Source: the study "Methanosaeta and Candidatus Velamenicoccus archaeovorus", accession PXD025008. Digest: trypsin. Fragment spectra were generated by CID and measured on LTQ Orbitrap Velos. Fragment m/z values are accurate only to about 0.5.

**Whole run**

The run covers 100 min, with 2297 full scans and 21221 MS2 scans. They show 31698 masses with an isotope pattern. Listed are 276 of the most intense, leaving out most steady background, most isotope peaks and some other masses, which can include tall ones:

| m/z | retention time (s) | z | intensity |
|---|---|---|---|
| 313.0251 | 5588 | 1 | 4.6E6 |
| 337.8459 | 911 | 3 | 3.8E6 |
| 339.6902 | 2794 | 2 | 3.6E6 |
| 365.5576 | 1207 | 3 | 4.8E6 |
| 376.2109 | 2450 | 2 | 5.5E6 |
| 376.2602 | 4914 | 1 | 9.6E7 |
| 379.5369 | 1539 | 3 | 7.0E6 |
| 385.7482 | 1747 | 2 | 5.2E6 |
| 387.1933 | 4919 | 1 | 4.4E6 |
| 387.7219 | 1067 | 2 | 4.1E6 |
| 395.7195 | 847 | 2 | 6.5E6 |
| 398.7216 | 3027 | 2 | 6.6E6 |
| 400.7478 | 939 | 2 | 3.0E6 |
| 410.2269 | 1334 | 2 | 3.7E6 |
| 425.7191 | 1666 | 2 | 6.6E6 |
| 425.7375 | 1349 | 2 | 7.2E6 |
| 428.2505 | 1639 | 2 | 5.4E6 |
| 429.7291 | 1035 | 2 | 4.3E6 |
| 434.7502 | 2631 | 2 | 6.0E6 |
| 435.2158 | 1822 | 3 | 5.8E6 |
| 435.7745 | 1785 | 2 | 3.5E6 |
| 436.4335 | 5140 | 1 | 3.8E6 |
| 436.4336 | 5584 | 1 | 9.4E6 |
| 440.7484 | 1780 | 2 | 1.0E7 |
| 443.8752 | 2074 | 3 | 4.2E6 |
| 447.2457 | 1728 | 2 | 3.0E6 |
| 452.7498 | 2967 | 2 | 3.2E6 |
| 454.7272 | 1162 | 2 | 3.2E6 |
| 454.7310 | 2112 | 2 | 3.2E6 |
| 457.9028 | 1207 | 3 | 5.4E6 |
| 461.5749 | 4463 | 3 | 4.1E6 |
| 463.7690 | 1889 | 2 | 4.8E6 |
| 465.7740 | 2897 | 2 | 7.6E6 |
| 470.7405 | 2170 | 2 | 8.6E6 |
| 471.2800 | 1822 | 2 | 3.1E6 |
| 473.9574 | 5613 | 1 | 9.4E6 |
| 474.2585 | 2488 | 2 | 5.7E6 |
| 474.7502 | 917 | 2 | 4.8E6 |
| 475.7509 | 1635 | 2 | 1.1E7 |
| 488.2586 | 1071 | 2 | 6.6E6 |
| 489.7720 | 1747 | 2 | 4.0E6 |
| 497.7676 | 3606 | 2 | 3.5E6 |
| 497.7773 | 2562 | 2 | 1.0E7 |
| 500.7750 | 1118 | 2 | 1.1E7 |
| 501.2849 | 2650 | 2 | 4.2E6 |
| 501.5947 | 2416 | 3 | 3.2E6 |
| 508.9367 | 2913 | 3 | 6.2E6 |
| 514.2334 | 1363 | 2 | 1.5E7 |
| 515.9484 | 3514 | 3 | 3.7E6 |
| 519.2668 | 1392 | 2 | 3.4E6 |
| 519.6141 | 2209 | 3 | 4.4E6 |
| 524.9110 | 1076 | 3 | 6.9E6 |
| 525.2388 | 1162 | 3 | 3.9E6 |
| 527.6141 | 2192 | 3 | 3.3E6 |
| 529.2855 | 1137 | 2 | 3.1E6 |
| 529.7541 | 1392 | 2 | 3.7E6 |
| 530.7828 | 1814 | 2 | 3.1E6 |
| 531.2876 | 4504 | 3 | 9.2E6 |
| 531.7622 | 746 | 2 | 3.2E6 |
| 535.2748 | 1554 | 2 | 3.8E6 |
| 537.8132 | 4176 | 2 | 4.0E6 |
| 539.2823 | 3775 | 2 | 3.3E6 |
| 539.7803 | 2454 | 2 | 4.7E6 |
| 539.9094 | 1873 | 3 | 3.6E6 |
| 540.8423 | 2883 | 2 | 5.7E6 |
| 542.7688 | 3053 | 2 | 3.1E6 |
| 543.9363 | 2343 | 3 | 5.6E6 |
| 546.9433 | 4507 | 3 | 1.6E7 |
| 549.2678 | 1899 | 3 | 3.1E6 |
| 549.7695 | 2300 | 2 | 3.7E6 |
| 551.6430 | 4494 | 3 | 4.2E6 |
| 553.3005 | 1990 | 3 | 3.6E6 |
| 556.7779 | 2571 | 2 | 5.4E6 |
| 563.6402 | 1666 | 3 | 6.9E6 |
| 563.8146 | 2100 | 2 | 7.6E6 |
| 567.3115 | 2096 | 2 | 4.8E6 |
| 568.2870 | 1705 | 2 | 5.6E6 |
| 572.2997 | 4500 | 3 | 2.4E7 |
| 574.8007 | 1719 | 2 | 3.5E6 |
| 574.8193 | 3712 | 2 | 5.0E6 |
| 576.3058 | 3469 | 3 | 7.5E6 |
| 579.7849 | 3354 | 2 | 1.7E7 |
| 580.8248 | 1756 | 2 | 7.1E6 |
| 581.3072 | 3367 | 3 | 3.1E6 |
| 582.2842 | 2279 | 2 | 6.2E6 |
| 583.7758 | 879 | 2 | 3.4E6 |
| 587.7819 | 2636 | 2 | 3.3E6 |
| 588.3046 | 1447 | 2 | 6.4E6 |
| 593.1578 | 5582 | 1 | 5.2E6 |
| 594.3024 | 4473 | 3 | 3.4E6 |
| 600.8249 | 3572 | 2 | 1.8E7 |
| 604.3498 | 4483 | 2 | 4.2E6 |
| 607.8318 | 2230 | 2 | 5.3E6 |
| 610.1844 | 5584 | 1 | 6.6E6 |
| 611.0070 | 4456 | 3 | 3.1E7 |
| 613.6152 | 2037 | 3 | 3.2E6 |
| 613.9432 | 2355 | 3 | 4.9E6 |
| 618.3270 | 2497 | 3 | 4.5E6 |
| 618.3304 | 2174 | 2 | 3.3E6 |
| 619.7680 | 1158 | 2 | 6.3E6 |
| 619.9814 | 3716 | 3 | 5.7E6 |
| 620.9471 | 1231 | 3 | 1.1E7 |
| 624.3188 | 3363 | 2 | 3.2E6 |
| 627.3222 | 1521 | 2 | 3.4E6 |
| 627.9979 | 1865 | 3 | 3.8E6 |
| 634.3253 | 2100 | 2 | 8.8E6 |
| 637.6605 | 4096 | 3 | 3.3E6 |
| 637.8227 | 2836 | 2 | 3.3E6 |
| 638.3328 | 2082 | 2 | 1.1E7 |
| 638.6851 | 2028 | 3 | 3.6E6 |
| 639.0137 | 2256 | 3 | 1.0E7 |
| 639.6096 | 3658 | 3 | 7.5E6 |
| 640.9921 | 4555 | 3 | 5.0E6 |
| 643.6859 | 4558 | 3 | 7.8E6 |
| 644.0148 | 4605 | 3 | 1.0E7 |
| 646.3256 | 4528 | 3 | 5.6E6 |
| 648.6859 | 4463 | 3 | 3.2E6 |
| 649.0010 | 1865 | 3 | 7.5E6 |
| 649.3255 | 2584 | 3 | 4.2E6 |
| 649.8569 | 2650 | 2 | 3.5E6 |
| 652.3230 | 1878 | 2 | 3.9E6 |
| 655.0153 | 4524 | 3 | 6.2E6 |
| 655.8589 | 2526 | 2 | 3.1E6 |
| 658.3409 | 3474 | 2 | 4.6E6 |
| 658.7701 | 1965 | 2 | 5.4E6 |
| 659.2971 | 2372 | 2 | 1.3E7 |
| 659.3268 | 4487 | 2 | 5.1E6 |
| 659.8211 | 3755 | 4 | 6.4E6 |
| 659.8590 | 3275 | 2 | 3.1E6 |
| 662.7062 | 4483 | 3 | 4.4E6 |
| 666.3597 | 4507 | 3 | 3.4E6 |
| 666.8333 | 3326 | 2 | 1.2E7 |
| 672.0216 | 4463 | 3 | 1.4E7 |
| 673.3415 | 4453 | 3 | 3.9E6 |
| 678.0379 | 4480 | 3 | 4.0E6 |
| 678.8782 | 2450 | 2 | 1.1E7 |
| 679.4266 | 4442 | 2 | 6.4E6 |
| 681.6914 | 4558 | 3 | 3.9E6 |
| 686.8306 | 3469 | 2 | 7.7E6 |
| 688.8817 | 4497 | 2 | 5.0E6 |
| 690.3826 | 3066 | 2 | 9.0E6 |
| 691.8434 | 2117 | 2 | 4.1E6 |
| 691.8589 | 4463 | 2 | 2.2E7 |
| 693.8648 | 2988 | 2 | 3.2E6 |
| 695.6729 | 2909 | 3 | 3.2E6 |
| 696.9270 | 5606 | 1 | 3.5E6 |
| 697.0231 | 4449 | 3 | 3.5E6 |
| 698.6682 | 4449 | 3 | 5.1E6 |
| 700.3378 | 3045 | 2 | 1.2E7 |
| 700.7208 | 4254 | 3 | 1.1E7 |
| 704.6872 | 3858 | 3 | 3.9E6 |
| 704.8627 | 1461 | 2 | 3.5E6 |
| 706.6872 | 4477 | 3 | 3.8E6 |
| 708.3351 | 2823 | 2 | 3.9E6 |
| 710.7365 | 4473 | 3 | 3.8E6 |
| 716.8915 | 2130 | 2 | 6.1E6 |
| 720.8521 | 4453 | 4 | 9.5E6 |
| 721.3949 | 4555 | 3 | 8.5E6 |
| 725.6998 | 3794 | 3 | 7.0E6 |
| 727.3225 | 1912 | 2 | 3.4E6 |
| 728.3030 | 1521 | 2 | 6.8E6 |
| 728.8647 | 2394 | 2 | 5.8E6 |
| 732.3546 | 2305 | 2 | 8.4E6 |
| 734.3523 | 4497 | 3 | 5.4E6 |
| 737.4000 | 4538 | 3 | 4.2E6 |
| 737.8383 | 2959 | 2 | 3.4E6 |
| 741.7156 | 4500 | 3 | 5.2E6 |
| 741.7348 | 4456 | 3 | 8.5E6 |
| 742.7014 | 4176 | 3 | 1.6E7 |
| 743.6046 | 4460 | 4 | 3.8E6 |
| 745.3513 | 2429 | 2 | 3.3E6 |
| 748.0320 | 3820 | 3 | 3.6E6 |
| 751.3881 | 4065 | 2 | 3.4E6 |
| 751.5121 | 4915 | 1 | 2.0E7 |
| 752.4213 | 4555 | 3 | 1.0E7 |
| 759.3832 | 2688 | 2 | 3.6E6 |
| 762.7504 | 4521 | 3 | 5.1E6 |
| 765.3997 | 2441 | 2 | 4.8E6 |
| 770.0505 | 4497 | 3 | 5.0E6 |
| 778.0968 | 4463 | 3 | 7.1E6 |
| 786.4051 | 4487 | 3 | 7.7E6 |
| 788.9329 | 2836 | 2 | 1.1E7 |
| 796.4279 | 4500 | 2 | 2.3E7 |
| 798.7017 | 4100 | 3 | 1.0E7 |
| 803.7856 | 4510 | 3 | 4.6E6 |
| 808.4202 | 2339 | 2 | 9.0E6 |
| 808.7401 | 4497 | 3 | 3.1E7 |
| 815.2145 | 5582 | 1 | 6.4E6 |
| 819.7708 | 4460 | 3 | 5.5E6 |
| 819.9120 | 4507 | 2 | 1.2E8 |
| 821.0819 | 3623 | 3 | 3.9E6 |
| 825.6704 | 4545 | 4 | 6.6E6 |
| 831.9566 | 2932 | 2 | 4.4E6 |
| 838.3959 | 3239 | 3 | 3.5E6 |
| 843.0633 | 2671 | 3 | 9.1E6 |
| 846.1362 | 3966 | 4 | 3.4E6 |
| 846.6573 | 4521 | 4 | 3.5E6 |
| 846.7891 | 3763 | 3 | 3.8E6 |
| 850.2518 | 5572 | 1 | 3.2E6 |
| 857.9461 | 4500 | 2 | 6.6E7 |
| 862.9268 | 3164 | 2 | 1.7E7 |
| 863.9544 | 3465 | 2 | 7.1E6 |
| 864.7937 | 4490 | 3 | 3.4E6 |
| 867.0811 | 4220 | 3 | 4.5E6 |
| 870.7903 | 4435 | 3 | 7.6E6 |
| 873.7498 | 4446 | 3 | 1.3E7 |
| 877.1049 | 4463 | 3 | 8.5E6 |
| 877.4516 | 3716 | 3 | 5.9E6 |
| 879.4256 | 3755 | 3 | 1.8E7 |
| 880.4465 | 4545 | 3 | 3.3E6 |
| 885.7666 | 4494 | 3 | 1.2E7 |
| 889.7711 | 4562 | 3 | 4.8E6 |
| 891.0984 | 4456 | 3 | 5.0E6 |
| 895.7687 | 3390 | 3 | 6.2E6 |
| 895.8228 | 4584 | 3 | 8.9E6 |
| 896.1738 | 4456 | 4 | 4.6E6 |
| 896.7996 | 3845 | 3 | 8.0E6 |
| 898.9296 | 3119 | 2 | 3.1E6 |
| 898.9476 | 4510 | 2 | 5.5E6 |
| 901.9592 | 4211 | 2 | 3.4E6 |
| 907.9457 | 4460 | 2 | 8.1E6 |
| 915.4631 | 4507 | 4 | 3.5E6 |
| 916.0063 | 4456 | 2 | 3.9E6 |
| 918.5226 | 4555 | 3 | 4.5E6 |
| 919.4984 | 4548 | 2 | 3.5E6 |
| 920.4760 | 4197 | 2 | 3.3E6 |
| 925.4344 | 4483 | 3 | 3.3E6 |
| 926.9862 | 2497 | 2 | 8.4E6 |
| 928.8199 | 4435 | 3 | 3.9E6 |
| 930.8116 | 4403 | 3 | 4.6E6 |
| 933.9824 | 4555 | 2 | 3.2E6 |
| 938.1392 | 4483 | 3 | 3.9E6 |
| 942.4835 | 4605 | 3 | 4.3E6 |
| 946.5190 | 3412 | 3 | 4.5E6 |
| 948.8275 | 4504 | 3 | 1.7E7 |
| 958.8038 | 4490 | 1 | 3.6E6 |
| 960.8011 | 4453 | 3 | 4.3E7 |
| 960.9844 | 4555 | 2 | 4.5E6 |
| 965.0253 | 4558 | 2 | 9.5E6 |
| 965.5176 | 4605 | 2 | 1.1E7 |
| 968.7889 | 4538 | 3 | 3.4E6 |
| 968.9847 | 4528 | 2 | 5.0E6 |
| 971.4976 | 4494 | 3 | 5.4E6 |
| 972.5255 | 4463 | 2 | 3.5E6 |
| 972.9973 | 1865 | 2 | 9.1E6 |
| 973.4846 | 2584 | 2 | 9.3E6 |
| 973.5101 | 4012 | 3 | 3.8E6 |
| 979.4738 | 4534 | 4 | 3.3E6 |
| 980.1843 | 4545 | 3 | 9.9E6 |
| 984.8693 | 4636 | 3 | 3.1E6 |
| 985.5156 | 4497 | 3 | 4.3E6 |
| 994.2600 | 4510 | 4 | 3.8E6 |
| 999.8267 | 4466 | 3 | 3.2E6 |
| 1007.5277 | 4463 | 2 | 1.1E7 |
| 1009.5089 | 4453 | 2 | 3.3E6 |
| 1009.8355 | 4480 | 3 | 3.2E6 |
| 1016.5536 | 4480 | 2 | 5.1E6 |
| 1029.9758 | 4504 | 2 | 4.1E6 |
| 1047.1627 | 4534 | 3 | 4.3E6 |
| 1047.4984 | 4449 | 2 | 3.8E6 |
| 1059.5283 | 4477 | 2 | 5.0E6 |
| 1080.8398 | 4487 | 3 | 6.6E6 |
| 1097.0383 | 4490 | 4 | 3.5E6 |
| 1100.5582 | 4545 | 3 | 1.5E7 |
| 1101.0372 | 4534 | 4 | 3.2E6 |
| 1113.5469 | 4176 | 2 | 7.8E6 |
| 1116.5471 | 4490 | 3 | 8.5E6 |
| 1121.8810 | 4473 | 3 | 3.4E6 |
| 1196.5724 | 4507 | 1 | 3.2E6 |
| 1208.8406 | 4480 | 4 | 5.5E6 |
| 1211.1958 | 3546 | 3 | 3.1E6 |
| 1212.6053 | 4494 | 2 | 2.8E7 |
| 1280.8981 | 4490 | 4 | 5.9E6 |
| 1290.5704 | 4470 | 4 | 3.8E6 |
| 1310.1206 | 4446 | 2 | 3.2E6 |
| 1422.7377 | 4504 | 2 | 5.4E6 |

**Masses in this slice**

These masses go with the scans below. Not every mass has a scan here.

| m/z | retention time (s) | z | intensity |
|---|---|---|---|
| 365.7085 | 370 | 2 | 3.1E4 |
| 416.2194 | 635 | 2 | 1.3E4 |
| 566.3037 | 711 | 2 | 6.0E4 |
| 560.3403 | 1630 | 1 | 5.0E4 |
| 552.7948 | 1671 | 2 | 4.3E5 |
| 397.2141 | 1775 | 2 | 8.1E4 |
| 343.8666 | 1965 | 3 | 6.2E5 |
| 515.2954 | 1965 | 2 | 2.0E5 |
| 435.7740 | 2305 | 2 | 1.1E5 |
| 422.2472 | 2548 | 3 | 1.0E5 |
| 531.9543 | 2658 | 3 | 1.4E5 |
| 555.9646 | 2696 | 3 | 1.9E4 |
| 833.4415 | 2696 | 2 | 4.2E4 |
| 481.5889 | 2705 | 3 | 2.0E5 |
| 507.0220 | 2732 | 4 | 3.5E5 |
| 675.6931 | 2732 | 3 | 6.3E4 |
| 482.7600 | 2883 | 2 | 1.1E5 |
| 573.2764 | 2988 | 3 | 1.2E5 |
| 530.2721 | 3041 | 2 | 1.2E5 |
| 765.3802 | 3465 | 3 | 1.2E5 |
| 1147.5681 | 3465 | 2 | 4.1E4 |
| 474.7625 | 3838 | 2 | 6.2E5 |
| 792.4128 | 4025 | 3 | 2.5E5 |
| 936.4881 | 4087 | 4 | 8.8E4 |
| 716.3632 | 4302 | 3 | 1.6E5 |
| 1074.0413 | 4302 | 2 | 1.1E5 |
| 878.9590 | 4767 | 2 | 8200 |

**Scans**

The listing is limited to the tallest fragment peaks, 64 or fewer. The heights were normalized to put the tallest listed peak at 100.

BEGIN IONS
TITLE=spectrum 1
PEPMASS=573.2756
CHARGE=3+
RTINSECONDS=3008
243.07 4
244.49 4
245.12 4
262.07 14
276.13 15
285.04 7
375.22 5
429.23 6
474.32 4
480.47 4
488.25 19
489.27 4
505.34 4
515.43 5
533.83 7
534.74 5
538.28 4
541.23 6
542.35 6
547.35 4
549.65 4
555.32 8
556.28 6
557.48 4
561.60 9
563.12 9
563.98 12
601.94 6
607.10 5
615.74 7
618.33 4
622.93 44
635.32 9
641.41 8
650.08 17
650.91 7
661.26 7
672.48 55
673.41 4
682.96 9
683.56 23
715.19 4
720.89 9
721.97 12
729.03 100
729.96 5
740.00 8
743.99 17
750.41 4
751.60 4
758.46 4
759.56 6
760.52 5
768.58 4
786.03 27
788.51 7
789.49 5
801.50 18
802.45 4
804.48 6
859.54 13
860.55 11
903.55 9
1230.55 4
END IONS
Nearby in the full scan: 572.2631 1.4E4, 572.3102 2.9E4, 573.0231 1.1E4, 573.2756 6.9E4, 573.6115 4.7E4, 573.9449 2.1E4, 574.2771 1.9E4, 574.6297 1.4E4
Sequences that fit:
  FNLVVHEEDFPDTR: 0.99
Fragment matches: 262.07 b2 | 276.13 y2 | 375.22 b3 | 474.32 b4 | 488.25 y4 | 489.27 y4 13C | 555.32 b5-H2O | 615.74 b10^2 | 618.33 y5-NH3 | 622.93 y10^2 | 635.32 y5 | 672.48 y11^2 | 721.97 b12^2 | 729.03 y12^2 | 750.41 y6 | 786.03 y13^2 | 1230.55 b10

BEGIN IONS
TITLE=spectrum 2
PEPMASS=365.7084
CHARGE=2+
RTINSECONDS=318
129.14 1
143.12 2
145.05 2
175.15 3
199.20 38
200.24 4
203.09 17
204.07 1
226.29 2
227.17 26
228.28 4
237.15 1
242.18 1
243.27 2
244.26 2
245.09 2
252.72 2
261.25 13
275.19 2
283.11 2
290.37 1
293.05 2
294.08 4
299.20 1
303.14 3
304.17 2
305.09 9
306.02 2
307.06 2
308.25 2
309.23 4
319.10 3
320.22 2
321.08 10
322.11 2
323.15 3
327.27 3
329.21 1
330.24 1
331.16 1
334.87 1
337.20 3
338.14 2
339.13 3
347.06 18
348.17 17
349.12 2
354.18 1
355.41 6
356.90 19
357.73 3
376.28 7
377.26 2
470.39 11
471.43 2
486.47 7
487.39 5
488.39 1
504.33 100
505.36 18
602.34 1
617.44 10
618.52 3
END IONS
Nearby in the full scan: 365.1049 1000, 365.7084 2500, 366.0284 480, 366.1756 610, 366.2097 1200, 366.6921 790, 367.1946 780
Sequences that fit: none found

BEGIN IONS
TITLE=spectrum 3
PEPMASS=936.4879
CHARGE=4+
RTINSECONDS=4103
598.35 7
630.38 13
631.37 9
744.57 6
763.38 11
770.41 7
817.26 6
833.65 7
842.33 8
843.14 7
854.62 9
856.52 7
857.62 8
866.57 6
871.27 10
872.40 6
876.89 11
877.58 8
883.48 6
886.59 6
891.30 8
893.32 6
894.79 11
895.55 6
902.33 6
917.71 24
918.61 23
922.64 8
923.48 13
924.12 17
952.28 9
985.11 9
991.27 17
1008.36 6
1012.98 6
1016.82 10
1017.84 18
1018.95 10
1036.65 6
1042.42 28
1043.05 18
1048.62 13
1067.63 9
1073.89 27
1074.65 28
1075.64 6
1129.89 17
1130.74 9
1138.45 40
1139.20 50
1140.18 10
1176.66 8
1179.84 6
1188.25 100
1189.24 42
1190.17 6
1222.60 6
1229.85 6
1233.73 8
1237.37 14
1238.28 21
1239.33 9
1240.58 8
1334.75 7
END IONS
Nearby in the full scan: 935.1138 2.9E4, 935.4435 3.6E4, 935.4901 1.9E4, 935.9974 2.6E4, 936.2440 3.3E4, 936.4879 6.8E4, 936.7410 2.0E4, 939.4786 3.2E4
Sequences that fit: no peptide assigned

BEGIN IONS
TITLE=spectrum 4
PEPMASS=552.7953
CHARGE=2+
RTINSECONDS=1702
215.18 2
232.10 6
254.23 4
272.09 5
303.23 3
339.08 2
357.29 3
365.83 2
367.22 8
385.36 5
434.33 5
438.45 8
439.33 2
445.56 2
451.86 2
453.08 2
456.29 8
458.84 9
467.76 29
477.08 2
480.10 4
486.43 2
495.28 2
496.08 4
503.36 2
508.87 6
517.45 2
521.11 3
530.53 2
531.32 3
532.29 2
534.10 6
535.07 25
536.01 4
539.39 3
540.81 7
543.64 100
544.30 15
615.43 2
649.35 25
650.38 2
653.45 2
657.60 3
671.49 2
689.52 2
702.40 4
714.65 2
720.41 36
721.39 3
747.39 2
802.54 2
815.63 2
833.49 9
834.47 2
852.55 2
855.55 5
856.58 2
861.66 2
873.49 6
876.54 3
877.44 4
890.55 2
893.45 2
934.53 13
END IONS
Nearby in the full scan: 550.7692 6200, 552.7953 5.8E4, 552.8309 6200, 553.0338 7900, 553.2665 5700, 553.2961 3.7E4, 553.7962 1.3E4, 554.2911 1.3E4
Sequences that fit:
  AVTIATNMAGR: 0.99
Fragment matches: 232.10 y2 | 254.23 b3-H2O | 303.23 y3 | 357.29 a4 | 367.22 b4-H2O | 385.36 b4 | 434.33 y4 | 438.45 b5-H2O | 439.33 b5-H2O 13C | 456.29 b5 | 458.84 y9-H2O^2 | 467.76 y9^2 | 531.32 y5-NH3 | 539.39 b6-H2O | 543.64 parent-H2O^2 | 649.35 y6 | 650.38 y6 13C | 653.45 b7-H2O | 671.49 b7 | 702.40 y7-H2O | 720.41 y7 | 721.39 y7 13C | 802.54 b8 | 833.49 y8 | 834.47 y8 13C | 855.55 b9-H2O | 873.49 b9 | 934.53 y9

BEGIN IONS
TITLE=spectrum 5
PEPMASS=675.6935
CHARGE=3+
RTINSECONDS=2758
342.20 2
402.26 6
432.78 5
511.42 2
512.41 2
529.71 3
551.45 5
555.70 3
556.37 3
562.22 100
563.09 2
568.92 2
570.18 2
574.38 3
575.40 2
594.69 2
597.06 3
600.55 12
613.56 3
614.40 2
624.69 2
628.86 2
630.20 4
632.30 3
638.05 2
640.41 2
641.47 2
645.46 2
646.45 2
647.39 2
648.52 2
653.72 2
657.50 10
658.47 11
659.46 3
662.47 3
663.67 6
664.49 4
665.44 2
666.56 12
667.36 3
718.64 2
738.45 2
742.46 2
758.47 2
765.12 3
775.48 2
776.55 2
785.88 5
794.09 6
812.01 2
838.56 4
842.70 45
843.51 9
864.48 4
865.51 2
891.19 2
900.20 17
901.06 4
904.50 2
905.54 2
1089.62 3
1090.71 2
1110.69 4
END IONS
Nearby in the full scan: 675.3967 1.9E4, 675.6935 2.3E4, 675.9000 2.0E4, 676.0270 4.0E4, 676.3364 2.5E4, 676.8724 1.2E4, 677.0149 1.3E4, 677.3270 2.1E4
Sequences that fit:
  LLDPPLHEFVPHQQQAR: 0.90
Fragment matches: 342.20 b3 | 562.22 y14^3 | 600.55 y15^3 | 794.09 y13^2 | 842.70 y14^2 | 864.48 y7 | 865.51 y7 13C | 900.20 y15^2 | 1110.69 y9

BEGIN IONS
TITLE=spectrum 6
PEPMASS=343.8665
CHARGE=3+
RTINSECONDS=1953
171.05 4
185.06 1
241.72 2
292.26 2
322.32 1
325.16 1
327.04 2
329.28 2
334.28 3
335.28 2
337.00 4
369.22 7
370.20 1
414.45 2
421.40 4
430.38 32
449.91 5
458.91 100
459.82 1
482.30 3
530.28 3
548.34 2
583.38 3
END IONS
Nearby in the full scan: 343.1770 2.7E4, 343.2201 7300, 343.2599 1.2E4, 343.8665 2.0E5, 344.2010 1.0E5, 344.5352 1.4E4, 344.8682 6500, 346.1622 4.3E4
Sequences that fit:
  IGYLTLGHR: 0.99
Fragment matches: 171.05 b2 | 241.72 y4^2 | 292.26 y5^2 | 334.28 b3 | 369.22 y3 | 370.20 y3 13C | 421.40 y7-H2O^2 | 430.38 y7^2 | 449.91 y8-H2O^2 | 458.91 y8^2 | 482.30 y4 | 530.28 b5-H2O | 548.34 b5 | 583.38 y5

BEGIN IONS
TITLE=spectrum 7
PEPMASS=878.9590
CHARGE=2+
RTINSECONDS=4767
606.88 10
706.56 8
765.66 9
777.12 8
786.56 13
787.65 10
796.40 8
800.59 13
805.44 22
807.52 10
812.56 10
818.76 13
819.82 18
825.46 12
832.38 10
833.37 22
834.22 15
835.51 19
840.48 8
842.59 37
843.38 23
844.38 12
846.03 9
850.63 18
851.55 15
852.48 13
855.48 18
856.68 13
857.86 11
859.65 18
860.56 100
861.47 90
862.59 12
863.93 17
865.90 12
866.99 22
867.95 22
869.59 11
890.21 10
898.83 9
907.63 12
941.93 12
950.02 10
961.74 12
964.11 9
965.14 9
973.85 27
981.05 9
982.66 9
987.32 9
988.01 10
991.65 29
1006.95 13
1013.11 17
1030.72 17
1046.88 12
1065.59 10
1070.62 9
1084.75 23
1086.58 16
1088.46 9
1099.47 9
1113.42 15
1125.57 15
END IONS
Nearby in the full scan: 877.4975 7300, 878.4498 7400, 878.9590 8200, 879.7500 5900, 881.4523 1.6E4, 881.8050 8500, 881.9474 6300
Sequences that fit: unassigned

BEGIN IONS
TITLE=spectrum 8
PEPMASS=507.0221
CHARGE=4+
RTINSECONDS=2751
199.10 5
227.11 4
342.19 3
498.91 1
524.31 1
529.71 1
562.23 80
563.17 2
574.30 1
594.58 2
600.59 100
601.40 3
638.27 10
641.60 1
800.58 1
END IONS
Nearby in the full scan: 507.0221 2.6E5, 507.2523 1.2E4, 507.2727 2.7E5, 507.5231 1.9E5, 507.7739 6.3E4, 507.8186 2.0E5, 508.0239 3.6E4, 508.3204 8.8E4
Same neutral mass as scan 5, in a different charge state and at about the same time. The peaks in common include scan 5's b3, y14^3 and y15^3.
Sequences that fit:
  LLDPPLHEFVPHQQQAR: 0.90
Fragment matches: 199.10 a2 | 227.11 b2 | 342.19 b3 | 562.23 y14^3 | 600.59 y15^3 | 638.27 y16^3

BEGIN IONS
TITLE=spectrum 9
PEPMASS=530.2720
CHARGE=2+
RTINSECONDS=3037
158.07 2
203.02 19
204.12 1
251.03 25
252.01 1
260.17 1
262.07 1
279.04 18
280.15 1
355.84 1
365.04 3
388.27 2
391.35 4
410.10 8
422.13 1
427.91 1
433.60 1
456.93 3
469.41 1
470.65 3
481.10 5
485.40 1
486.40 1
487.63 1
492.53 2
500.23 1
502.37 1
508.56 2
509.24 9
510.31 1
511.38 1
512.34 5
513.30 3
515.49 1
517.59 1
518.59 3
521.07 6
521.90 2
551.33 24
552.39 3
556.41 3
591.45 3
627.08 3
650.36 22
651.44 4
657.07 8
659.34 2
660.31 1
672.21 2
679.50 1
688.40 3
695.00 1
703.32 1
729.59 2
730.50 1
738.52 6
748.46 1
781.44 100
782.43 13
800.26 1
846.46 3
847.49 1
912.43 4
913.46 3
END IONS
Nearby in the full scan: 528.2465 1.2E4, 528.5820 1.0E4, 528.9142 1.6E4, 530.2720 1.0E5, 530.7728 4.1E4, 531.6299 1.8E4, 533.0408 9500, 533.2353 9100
Sequences that fit:
  FMMVYQLK: 0.99
Fragment matches: 251.03 a2 | 279.04 b2 | 388.27 y3 | 391.35 y6^2 | 410.10 b3 | 456.93 y7^2 | 509.24 b4 | 510.31 b4 13C | 551.33 y4 | 552.39 y4 13C | 650.36 y5 | 651.44 y5 13C | 672.21 b5 | 781.44 y6 | 782.43 y6 13C | 912.43 y7

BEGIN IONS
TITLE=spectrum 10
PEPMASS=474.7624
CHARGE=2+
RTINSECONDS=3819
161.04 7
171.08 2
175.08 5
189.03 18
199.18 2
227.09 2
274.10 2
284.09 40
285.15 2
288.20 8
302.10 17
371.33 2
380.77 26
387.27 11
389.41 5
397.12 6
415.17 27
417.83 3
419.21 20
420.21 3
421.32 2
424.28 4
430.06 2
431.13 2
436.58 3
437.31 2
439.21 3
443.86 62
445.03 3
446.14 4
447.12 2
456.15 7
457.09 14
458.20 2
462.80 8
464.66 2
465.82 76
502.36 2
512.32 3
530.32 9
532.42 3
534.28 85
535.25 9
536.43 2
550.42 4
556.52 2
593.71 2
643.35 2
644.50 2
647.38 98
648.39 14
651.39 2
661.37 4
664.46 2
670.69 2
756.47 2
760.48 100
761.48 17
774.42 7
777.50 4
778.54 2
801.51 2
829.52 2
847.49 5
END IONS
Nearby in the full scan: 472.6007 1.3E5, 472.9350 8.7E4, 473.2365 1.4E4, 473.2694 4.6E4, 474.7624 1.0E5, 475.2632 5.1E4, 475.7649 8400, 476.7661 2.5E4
Sequences that fit:
  TSLLDMIR: 0.99
Fragment matches: 161.04 a2 | 171.08 b2-H2O | 175.08 y1 | 189.03 b2 | 284.09 b3-H2O | 288.20 y2 | 302.10 b3 | 380.77 y6^2 | 387.27 a4 | 415.17 b4 | 419.21 y3 | 420.21 y3 13C | 424.28 y7^2 | 465.82 parent-H2O^2 | 512.32 b5-H2O | 530.32 b5 | 534.28 y4 | 535.25 y4 13C | 643.35 b6-H2O | 647.38 y5 | 648.39 y5 13C | 661.37 b6 | 756.47 b7-H2O | 760.48 y6 | 761.48 y6 13C | 774.42 b7 | 847.49 y7

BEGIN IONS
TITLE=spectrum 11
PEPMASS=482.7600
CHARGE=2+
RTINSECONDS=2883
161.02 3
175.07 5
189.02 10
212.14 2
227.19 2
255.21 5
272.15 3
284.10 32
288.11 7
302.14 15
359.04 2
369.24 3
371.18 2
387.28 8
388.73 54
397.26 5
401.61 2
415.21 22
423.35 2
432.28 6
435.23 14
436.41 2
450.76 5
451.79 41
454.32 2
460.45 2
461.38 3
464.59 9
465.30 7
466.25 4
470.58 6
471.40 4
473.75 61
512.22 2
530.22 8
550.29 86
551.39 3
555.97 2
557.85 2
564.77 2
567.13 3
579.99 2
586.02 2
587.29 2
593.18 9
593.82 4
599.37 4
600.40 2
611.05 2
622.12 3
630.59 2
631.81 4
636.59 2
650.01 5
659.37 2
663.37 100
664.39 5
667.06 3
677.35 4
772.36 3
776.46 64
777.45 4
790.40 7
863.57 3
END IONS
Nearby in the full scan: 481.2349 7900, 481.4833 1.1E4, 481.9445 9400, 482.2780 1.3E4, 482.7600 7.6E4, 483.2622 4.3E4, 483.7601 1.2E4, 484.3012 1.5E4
Compared with scan 10, this peptide measures about 16.00 Da heavier. Shared peaks include that scan's b2, b3, b4, b5, y1 and y2. Shifted by that mass: that scan's b6 to 677.35, b7 to 790.40, y3 to 435.23, y4 to 550.29, y5 to 663.37.
Sequences that fit:
  TSLLDM[+15.9949]IR: 0.99
Fragment matches: 161.02 a2 | 175.07 y1 | 189.02 b2 | 284.10 b3-H2O | 288.11 y2 | 302.14 b3 | 387.28 a4 | 388.73 y6^2 | 397.26 b4-H2O | 415.21 b4 | 432.28 y7^2 | 435.23 y3 | 436.41 y3 13C | 473.75 parent-H2O^2 | 512.22 b5-H2O | 530.22 b5 | 550.29 y4 | 551.39 y4 13C | 659.37 b6-H2O | 663.37 y5 | 664.39 y5 13C | 677.35 b6 | 772.36 b7-H2O | 776.46 y6 | 777.45 y6 13C | 790.40 b7 | 863.57 y7

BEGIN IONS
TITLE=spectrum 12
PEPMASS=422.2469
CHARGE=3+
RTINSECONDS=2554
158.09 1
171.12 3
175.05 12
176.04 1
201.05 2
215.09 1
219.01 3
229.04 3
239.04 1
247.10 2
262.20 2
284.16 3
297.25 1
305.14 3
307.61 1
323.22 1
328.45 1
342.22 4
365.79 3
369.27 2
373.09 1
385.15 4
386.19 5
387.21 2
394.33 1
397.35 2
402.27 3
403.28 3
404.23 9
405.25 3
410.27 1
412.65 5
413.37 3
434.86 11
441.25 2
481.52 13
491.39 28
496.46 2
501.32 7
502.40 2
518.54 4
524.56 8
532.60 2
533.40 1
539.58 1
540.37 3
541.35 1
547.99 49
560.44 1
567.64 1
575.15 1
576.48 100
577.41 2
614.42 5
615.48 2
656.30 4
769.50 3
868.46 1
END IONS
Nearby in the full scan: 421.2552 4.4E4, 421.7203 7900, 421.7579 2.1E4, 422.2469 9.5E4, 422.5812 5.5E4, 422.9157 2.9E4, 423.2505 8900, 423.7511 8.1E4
Sequences that fit:
  LGLIVIDEQHK: 0.99
Fragment matches: 171.12 b2 | 305.14 b6^2 | 385.15 y6^2 | 434.86 y7^2 | 491.39 y8^2 or b9^2 | 496.46 b5 | 547.99 y9^2 | 576.48 y10^2 | 656.30 y5 | 769.50 y6

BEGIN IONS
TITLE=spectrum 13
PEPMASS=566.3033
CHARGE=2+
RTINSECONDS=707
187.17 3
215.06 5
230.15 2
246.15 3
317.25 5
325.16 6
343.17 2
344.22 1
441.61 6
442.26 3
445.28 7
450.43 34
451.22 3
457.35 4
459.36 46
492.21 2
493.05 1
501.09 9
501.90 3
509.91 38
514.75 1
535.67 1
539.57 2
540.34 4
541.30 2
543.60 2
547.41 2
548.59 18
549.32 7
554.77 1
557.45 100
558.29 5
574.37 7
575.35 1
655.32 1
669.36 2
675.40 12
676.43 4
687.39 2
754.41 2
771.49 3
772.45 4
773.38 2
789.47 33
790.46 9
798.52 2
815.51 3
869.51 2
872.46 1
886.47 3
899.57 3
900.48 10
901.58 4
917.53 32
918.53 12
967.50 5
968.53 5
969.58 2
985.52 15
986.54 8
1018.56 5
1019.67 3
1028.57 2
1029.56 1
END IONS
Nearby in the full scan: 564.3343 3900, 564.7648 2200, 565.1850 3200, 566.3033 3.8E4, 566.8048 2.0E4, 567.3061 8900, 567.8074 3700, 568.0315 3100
Sequences that fit:
  ITQNTEQAVK: 0.99
Fragment matches: 187.17 a2 | 215.06 b2 | 246.15 y2 | 317.25 y3 | 325.16 b3-H2O | 445.28 y4 | 450.43 y8-H2O^2 | 457.35 b4 | 459.36 y8^2 | 509.91 y9^2 | 540.34 b5-H2O | 557.45 parent-H2O^2 | 574.37 y5 | 575.35 y5 13C | 669.36 b6-H2O | 675.40 y6 | 676.43 y6 13C | 687.39 b6 | 771.49 y7-H2O | 772.45 y7-NH3 | 773.38 y7-NH3 13C | 789.47 y7 | 790.46 y7 13C | 815.51 b7 | 886.47 b8 | 899.57 y8-H2O | 900.48 y8-NH3 | 901.58 y8-NH3 13C | 917.53 y8 | 918.53 y8 13C | 967.50 b9-H2O | 968.53 b9-NH3 | 969.58 b9-NH3 13C | 985.52 b9 | 986.54 b9 13C | 1018.56 y9 | 1019.67 y9 13C

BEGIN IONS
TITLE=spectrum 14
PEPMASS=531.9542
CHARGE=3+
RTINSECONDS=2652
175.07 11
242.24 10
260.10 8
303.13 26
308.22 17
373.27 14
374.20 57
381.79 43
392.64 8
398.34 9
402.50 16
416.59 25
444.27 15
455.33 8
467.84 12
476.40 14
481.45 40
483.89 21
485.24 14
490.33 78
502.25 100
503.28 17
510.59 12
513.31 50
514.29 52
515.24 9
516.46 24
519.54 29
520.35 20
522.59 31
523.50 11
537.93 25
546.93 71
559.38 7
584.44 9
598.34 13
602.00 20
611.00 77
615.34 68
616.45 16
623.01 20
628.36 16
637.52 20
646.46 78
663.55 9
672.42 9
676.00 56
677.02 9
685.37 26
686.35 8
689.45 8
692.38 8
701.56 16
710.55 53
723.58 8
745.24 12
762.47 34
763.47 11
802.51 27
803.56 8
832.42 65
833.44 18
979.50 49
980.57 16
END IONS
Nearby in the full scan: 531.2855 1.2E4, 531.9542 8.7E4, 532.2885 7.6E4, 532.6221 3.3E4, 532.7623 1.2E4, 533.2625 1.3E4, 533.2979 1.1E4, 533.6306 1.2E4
Sequences that fit:
  RLQTEGFFLQAQR: 0.99
Fragment matches: 175.07 y1 | 242.24 a2 | 303.13 y2 | 308.22 y5^2 | 374.20 y3 | 381.79 y6^2 | 398.34 b3 | 455.33 y7^2 | 483.89 y8^2 | 485.24 y4-NH3 | 490.33 b8^2 | 502.25 y4 | 503.28 y4 13C | 537.93 b9-H2O^2 | 546.93 b9^2 | 598.34 y5-NH3 | 602.00 b10-H2O^2 | 611.00 b10^2 | 615.34 y5 | 616.45 y5 13C | 628.36 b5 | 637.52 b11-H2O^2 | 646.46 b11^2 | 685.37 b6 | 686.35 b6 13C | 710.55 b12^2 | 762.47 y6 | 763.47 y6 13C | 832.42 b7 | 833.44 b7 13C | 979.50 b8 | 980.57 b8 13C

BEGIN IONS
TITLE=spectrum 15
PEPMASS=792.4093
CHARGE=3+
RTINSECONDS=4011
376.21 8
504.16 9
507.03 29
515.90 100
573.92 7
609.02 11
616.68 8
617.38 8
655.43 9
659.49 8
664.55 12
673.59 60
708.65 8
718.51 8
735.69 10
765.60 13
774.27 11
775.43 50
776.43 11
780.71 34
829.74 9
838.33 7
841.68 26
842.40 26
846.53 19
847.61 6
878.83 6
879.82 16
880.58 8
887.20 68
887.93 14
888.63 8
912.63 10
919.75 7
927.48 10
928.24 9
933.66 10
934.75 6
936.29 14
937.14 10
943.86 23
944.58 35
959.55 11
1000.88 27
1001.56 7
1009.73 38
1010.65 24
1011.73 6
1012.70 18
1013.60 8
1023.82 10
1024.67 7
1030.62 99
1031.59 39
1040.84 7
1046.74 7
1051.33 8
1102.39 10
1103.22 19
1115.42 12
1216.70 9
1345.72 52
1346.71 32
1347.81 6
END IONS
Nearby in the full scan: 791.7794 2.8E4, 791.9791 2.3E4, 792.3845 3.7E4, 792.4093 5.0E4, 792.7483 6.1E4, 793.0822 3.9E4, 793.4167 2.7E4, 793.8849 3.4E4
Sequences that fit:
  STFFHLLLADAEPSAGTIQTQK: 0.99
Fragment matches: 376.21 y3 | 515.90 b9^2 or y10^2 | 609.02 b11^2 | 617.38 y5 | 664.55 b12-H2O^2 or y13-H2O^2 | 673.59 b12^2 or y13^2 | 718.51 y6 | 765.60 y15^2 or b14^2 | 775.43 y7 | 776.43 y7 13C | 829.74 b16^2 | 846.53 y8 or b7 | 878.83 y17^2 | 879.82 b17^2 | 927.48 b18-H2O^2 | 933.66 y9 | 934.75 y9 13C | 959.55 b8 | 1000.88 b19^2 | 1030.62 y10 or b9 | 1051.33 b20^2 | 1115.42 b21^2 | 1216.70 b11 | 1345.72 y13 or b12

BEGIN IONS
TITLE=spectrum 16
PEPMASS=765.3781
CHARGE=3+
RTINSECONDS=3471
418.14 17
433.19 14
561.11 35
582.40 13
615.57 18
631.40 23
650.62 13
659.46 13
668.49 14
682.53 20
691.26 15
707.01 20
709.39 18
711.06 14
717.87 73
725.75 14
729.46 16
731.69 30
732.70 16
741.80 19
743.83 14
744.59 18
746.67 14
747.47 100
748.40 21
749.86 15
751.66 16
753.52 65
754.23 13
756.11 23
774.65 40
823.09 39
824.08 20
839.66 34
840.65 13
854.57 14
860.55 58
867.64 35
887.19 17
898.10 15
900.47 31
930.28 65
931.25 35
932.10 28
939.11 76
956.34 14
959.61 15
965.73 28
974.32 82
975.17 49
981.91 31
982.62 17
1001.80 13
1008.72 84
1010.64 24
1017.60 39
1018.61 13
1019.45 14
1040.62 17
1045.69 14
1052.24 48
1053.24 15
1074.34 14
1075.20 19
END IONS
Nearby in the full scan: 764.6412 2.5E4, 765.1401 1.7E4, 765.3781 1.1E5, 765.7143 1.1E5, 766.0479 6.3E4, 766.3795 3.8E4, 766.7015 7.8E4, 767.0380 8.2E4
Sequences that fit:
  TNMAPNYNITSQVIWQTANK: 0.90
Fragment matches: 418.14 b4 | 433.19 y4 | 561.11 b10^2 | 668.49 b12^2 | 717.87 b13^2 | 729.46 y6-H2O | 747.47 y6 | 748.40 y6 13C | 774.65 b14^2 | 860.55 y7 | 867.64 b15^2 | 939.11 y16^2 | 959.61 y8 | 981.91 b17^2 | 1008.72 b18-H2O^2 | 1017.60 b18^2 | 1019.45 b9

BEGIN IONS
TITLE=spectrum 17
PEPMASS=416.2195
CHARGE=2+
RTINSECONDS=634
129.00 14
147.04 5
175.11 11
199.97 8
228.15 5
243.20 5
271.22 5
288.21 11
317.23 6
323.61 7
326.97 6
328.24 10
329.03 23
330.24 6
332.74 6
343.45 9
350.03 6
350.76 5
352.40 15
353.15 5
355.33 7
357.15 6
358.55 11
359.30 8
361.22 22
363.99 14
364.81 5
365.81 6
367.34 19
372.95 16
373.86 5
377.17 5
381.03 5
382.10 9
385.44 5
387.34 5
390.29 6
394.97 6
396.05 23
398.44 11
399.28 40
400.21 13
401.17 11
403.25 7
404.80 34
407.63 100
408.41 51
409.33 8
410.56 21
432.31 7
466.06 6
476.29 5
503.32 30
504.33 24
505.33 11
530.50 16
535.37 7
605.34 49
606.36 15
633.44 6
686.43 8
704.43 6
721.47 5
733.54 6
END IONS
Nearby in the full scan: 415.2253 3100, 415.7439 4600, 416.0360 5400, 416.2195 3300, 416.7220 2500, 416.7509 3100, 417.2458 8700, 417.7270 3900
Sequences that fit:
  GAAQTIDR: 0.95
Fragment matches: 129.00 b2 | 175.11 y1 | 199.97 b3 | 328.24 b4 | 352.40 y6^2 | 403.25 y3 | 407.63 parent-H2O^2 | 686.43 y6-NH3

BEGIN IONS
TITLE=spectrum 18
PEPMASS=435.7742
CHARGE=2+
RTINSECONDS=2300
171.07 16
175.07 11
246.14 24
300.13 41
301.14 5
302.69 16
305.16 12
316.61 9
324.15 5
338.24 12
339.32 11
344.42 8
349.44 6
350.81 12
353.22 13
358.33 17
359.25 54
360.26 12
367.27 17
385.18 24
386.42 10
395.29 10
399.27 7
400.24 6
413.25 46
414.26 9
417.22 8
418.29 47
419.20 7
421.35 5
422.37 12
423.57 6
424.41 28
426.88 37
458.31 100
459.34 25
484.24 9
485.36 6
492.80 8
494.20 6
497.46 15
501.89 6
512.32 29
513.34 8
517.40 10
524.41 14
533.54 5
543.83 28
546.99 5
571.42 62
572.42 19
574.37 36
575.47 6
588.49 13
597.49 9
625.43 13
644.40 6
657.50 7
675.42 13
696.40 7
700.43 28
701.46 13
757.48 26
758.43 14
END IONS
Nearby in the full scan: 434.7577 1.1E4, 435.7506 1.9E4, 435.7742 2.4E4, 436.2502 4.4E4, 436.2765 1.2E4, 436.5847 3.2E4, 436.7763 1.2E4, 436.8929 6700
Sequences that fit:
  LGEIVLAR: 0.99
Fragment matches: 171.07 b2 | 175.07 y1 | 246.14 y2 | 300.13 b3 | 350.81 y6^2 | 359.25 y3 | 360.26 y3 13C | 395.29 b4-H2O | 413.25 b4 | 414.26 b4 13C | 426.88 parent-H2O^2 | 458.31 y4 | 459.34 y4 13C | 494.20 b5-H2O | 512.32 b5 | 513.34 b5 13C | 571.42 y5 | 572.42 y5 13C | 625.43 b6 | 696.40 b7 | 700.43 y6 | 701.46 y6 13C | 757.48 y7 | 758.43 y7 13C

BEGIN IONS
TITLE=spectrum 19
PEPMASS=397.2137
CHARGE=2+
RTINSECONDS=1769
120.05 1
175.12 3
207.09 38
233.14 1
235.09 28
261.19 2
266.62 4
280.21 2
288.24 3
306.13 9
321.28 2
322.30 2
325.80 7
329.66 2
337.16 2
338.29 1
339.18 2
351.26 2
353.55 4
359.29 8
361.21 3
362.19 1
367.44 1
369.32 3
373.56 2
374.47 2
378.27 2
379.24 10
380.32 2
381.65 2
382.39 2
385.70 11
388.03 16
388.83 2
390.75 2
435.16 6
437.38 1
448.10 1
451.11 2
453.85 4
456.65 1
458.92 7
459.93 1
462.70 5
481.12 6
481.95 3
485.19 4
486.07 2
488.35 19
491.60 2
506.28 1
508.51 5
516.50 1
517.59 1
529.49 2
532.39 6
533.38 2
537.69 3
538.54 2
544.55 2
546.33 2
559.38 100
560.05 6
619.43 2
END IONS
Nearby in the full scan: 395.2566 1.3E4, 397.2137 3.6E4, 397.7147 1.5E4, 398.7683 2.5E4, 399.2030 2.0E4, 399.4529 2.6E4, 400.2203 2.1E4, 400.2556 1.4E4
Sequences that fit:
  SFAEALR: 0.99
Fragment matches: 175.12 y1 | 207.09 a2 | 235.09 b2 | 306.13 b3 | 359.29 y3 | 388.03 parent-H2O^2 | 435.16 b4 | 488.35 y4 | 559.38 y5

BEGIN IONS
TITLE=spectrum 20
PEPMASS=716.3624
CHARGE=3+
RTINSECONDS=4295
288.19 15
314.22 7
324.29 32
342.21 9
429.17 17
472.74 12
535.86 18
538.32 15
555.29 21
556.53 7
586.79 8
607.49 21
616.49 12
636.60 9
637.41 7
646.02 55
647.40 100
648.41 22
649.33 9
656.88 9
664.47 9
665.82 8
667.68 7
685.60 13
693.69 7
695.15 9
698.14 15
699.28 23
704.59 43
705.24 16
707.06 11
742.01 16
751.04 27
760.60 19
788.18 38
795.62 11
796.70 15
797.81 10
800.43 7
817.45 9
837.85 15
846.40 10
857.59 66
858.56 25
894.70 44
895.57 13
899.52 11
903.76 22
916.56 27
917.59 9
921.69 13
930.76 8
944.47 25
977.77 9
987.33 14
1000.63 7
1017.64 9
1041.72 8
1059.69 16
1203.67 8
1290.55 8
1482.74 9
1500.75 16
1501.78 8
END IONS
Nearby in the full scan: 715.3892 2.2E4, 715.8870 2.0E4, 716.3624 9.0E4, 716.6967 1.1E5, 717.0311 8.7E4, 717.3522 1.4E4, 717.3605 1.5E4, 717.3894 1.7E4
Sequences that fit:
  AGNVNVDFVTADSPIPFDIR: 0.99
Fragment matches: 288.19 y2 | 314.22 a4 | 324.29 y5^2 or b4-H2O | 342.21 b4 | 535.86 b11-H2O^2 | 538.32 b6-NH3 | 555.29 b6 | 607.49 y11-H2O^2 | 616.49 y11^2 | 646.02 b13^2 | 647.40 y5 | 648.41 y5 13C | 665.82 y12^2 | 685.60 b14-H2O^2 | 742.01 b15-H2O^2 | 751.04 b15^2 | 760.60 y6 | 788.18 y14-H2O^2 | 800.43 b8-NH3 | 817.45 b8 | 846.40 y15^2 | 857.59 y7 | 858.56 y7 13C | 894.70 y16-H2O^2 | 899.52 b9-NH3 | 903.76 y16^2 | 916.56 b9 | 917.59 b9 13C | 921.69 b18-H2O^2 | 930.76 b18^2 | 944.47 y8 | 987.33 b19^2 | 1000.63 b10-NH3 | 1017.64 b10 | 1041.72 y9-H2O | 1059.69 y9 | 1203.67 b12 | 1290.55 b13 | 1482.74 b15-H2O | 1500.75 b15 | 1501.78 b15 13C

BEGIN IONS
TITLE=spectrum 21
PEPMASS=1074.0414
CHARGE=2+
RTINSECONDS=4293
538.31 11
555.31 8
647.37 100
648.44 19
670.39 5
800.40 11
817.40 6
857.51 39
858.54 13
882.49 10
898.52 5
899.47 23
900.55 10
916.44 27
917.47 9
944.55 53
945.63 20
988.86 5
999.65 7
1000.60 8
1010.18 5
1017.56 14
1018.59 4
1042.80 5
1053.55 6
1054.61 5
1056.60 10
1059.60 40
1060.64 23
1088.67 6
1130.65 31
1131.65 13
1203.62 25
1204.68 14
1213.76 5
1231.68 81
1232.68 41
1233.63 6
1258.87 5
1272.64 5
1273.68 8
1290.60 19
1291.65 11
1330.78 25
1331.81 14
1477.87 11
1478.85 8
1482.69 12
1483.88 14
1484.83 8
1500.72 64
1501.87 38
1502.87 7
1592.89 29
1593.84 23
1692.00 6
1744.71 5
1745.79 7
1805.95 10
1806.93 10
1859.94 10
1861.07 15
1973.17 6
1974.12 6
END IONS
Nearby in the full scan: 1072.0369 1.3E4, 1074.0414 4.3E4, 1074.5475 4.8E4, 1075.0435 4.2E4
Same neutral mass as scan 20, at another charge and at about the same time. Shared peaks include that scan's b10, b12, b13, b15, y5, y7, y8 and y9.
Sequences that fit:
  AGNVNVDFVTADSPIPFDIR: 0.99
Fragment matches: 538.31 b6-NH3 | 555.31 b6 | 647.37 y5 | 648.44 y5 13C | 670.39 b7 | 800.40 b8-NH3 | 817.40 b8 | 857.51 y7 | 858.54 y7 13C | 898.52 b9-H2O | 899.47 b9-NH3 | 900.55 b9-NH3 13C | 916.44 b9 | 917.47 b9 13C | 944.55 y8 | 945.63 y8 13C | 999.65 b10-H2O | 1000.60 b10-NH3 | 1010.18 y18^2 | 1017.56 b10 | 1018.59 b10 13C | 1059.60 y9 | 1060.64 y9 13C | 1088.67 b11 | 1130.65 y10 | 1131.65 y10 13C | 1203.62 b12 | 1204.68 b12 13C | 1213.76 y11-H2O | 1231.68 y11 | 1232.68 y11 13C | 1272.64 b13-H2O | 1273.68 b13-NH3 | 1290.60 b13 | 1291.65 b13 13C | 1330.78 y12 | 1331.81 y12 13C | 1477.87 y13 | 1478.85 y13 13C | 1482.69 b15-H2O | 1500.72 b15 | 1501.87 b15 13C | 1592.89 y14 | 1593.84 y14 13C | 1692.00 y15 | 1805.95 y16 | 1806.93 y16 13C | 1859.94 b18 | 1973.17 b19 | 1974.12 b19 13C

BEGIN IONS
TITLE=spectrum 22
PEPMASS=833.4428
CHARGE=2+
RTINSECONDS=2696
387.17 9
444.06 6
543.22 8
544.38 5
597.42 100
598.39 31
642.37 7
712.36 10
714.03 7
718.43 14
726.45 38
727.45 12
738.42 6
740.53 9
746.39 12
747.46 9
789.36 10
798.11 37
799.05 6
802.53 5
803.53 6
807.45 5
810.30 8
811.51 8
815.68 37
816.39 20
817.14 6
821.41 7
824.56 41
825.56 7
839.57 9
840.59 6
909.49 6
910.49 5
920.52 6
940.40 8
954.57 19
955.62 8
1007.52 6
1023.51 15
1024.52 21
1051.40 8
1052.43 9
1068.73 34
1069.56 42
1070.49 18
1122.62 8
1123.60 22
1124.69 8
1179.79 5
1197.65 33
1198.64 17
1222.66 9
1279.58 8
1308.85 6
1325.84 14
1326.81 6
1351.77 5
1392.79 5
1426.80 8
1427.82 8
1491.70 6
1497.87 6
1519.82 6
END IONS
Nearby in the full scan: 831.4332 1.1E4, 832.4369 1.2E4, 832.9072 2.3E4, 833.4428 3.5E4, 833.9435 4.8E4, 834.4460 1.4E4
Sequences that fit:
  APATQENDLEPIIVR: 0.99
Fragment matches: 387.17 y3 | 597.42 y5 | 712.36 b7 | 714.03 y12^2 | 726.45 y6 | 727.45 y6 13C | 740.53 y13-H2O^2 | 798.11 y14^2 | 810.30 b8-NH3 | 824.56 parent-H2O^2 | 839.57 y7 | 940.40 b9 | 954.57 y8 | 955.62 y8 13C | 1052.43 b10-NH3 | 1068.73 y9 | 1069.56 b10 | 1070.49 b10 13C | 1179.79 y10-H2O | 1197.65 y10 | 1198.64 y10 13C | 1279.58 b12 | 1325.84 y11 | 1326.81 y11 13C | 1392.79 b13 | 1426.80 y12 | 1427.82 y12 13C | 1491.70 b14 | 1497.87 y13

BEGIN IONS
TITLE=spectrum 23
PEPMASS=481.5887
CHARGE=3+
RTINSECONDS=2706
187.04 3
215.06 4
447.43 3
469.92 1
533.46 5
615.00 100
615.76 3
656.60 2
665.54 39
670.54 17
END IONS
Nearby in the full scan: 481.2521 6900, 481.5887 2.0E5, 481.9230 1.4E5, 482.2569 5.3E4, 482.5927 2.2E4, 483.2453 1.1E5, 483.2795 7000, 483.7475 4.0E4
Sequences that fit:
  ITYGDLYKEVNK: 0.90
Fragment matches: 187.04 a2 | 215.06 b2 | 447.43 y7^2 | 615.00 y10^2 | 665.54 y11^2

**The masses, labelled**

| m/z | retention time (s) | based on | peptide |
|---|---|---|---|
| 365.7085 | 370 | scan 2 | no label |
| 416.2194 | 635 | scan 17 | GAAQTIDR |
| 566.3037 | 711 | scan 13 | ITQNTEQAVK |
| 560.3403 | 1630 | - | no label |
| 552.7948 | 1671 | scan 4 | AVTIATNMAGR |
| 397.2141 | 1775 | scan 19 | SFAEALR |
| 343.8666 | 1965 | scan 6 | IGYLTLGHR |
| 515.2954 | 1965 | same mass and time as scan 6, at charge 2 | IGYLTLGHR |
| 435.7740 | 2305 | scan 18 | LGEIVLAR |
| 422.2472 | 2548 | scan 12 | LGLIVIDEQHK |
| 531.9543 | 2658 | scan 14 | RLQTEGFFLQAQR |
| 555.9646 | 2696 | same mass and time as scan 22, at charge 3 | APATQENDLEPIIVR |
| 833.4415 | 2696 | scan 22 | APATQENDLEPIIVR |
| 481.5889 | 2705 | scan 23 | ITYGDLYKEVNK |
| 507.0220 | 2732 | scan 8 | LLDPPLHEFVPHQQQAR |
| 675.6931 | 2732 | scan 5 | LLDPPLHEFVPHQQQAR |
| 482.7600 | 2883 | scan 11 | TSLLDM[+15.9949]IR |
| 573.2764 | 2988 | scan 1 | FNLVVHEEDFPDTR |
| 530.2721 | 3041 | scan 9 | FMMVYQLK |
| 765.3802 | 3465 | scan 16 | TNMAPNYNITSQVIWQTANK |
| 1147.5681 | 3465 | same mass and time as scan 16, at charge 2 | TNMAPNYNITSQVIWQTANK |
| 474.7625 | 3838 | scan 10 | TSLLDMIR |
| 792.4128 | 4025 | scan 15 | STFFHLLLADAEPSAGTIQTQK |
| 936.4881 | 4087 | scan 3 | no label |
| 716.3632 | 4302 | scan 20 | AGNVNVDFVTADSPIPFDIR |
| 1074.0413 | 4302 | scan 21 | AGNVNVDFVTADSPIPFDIR |
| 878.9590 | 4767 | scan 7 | no label |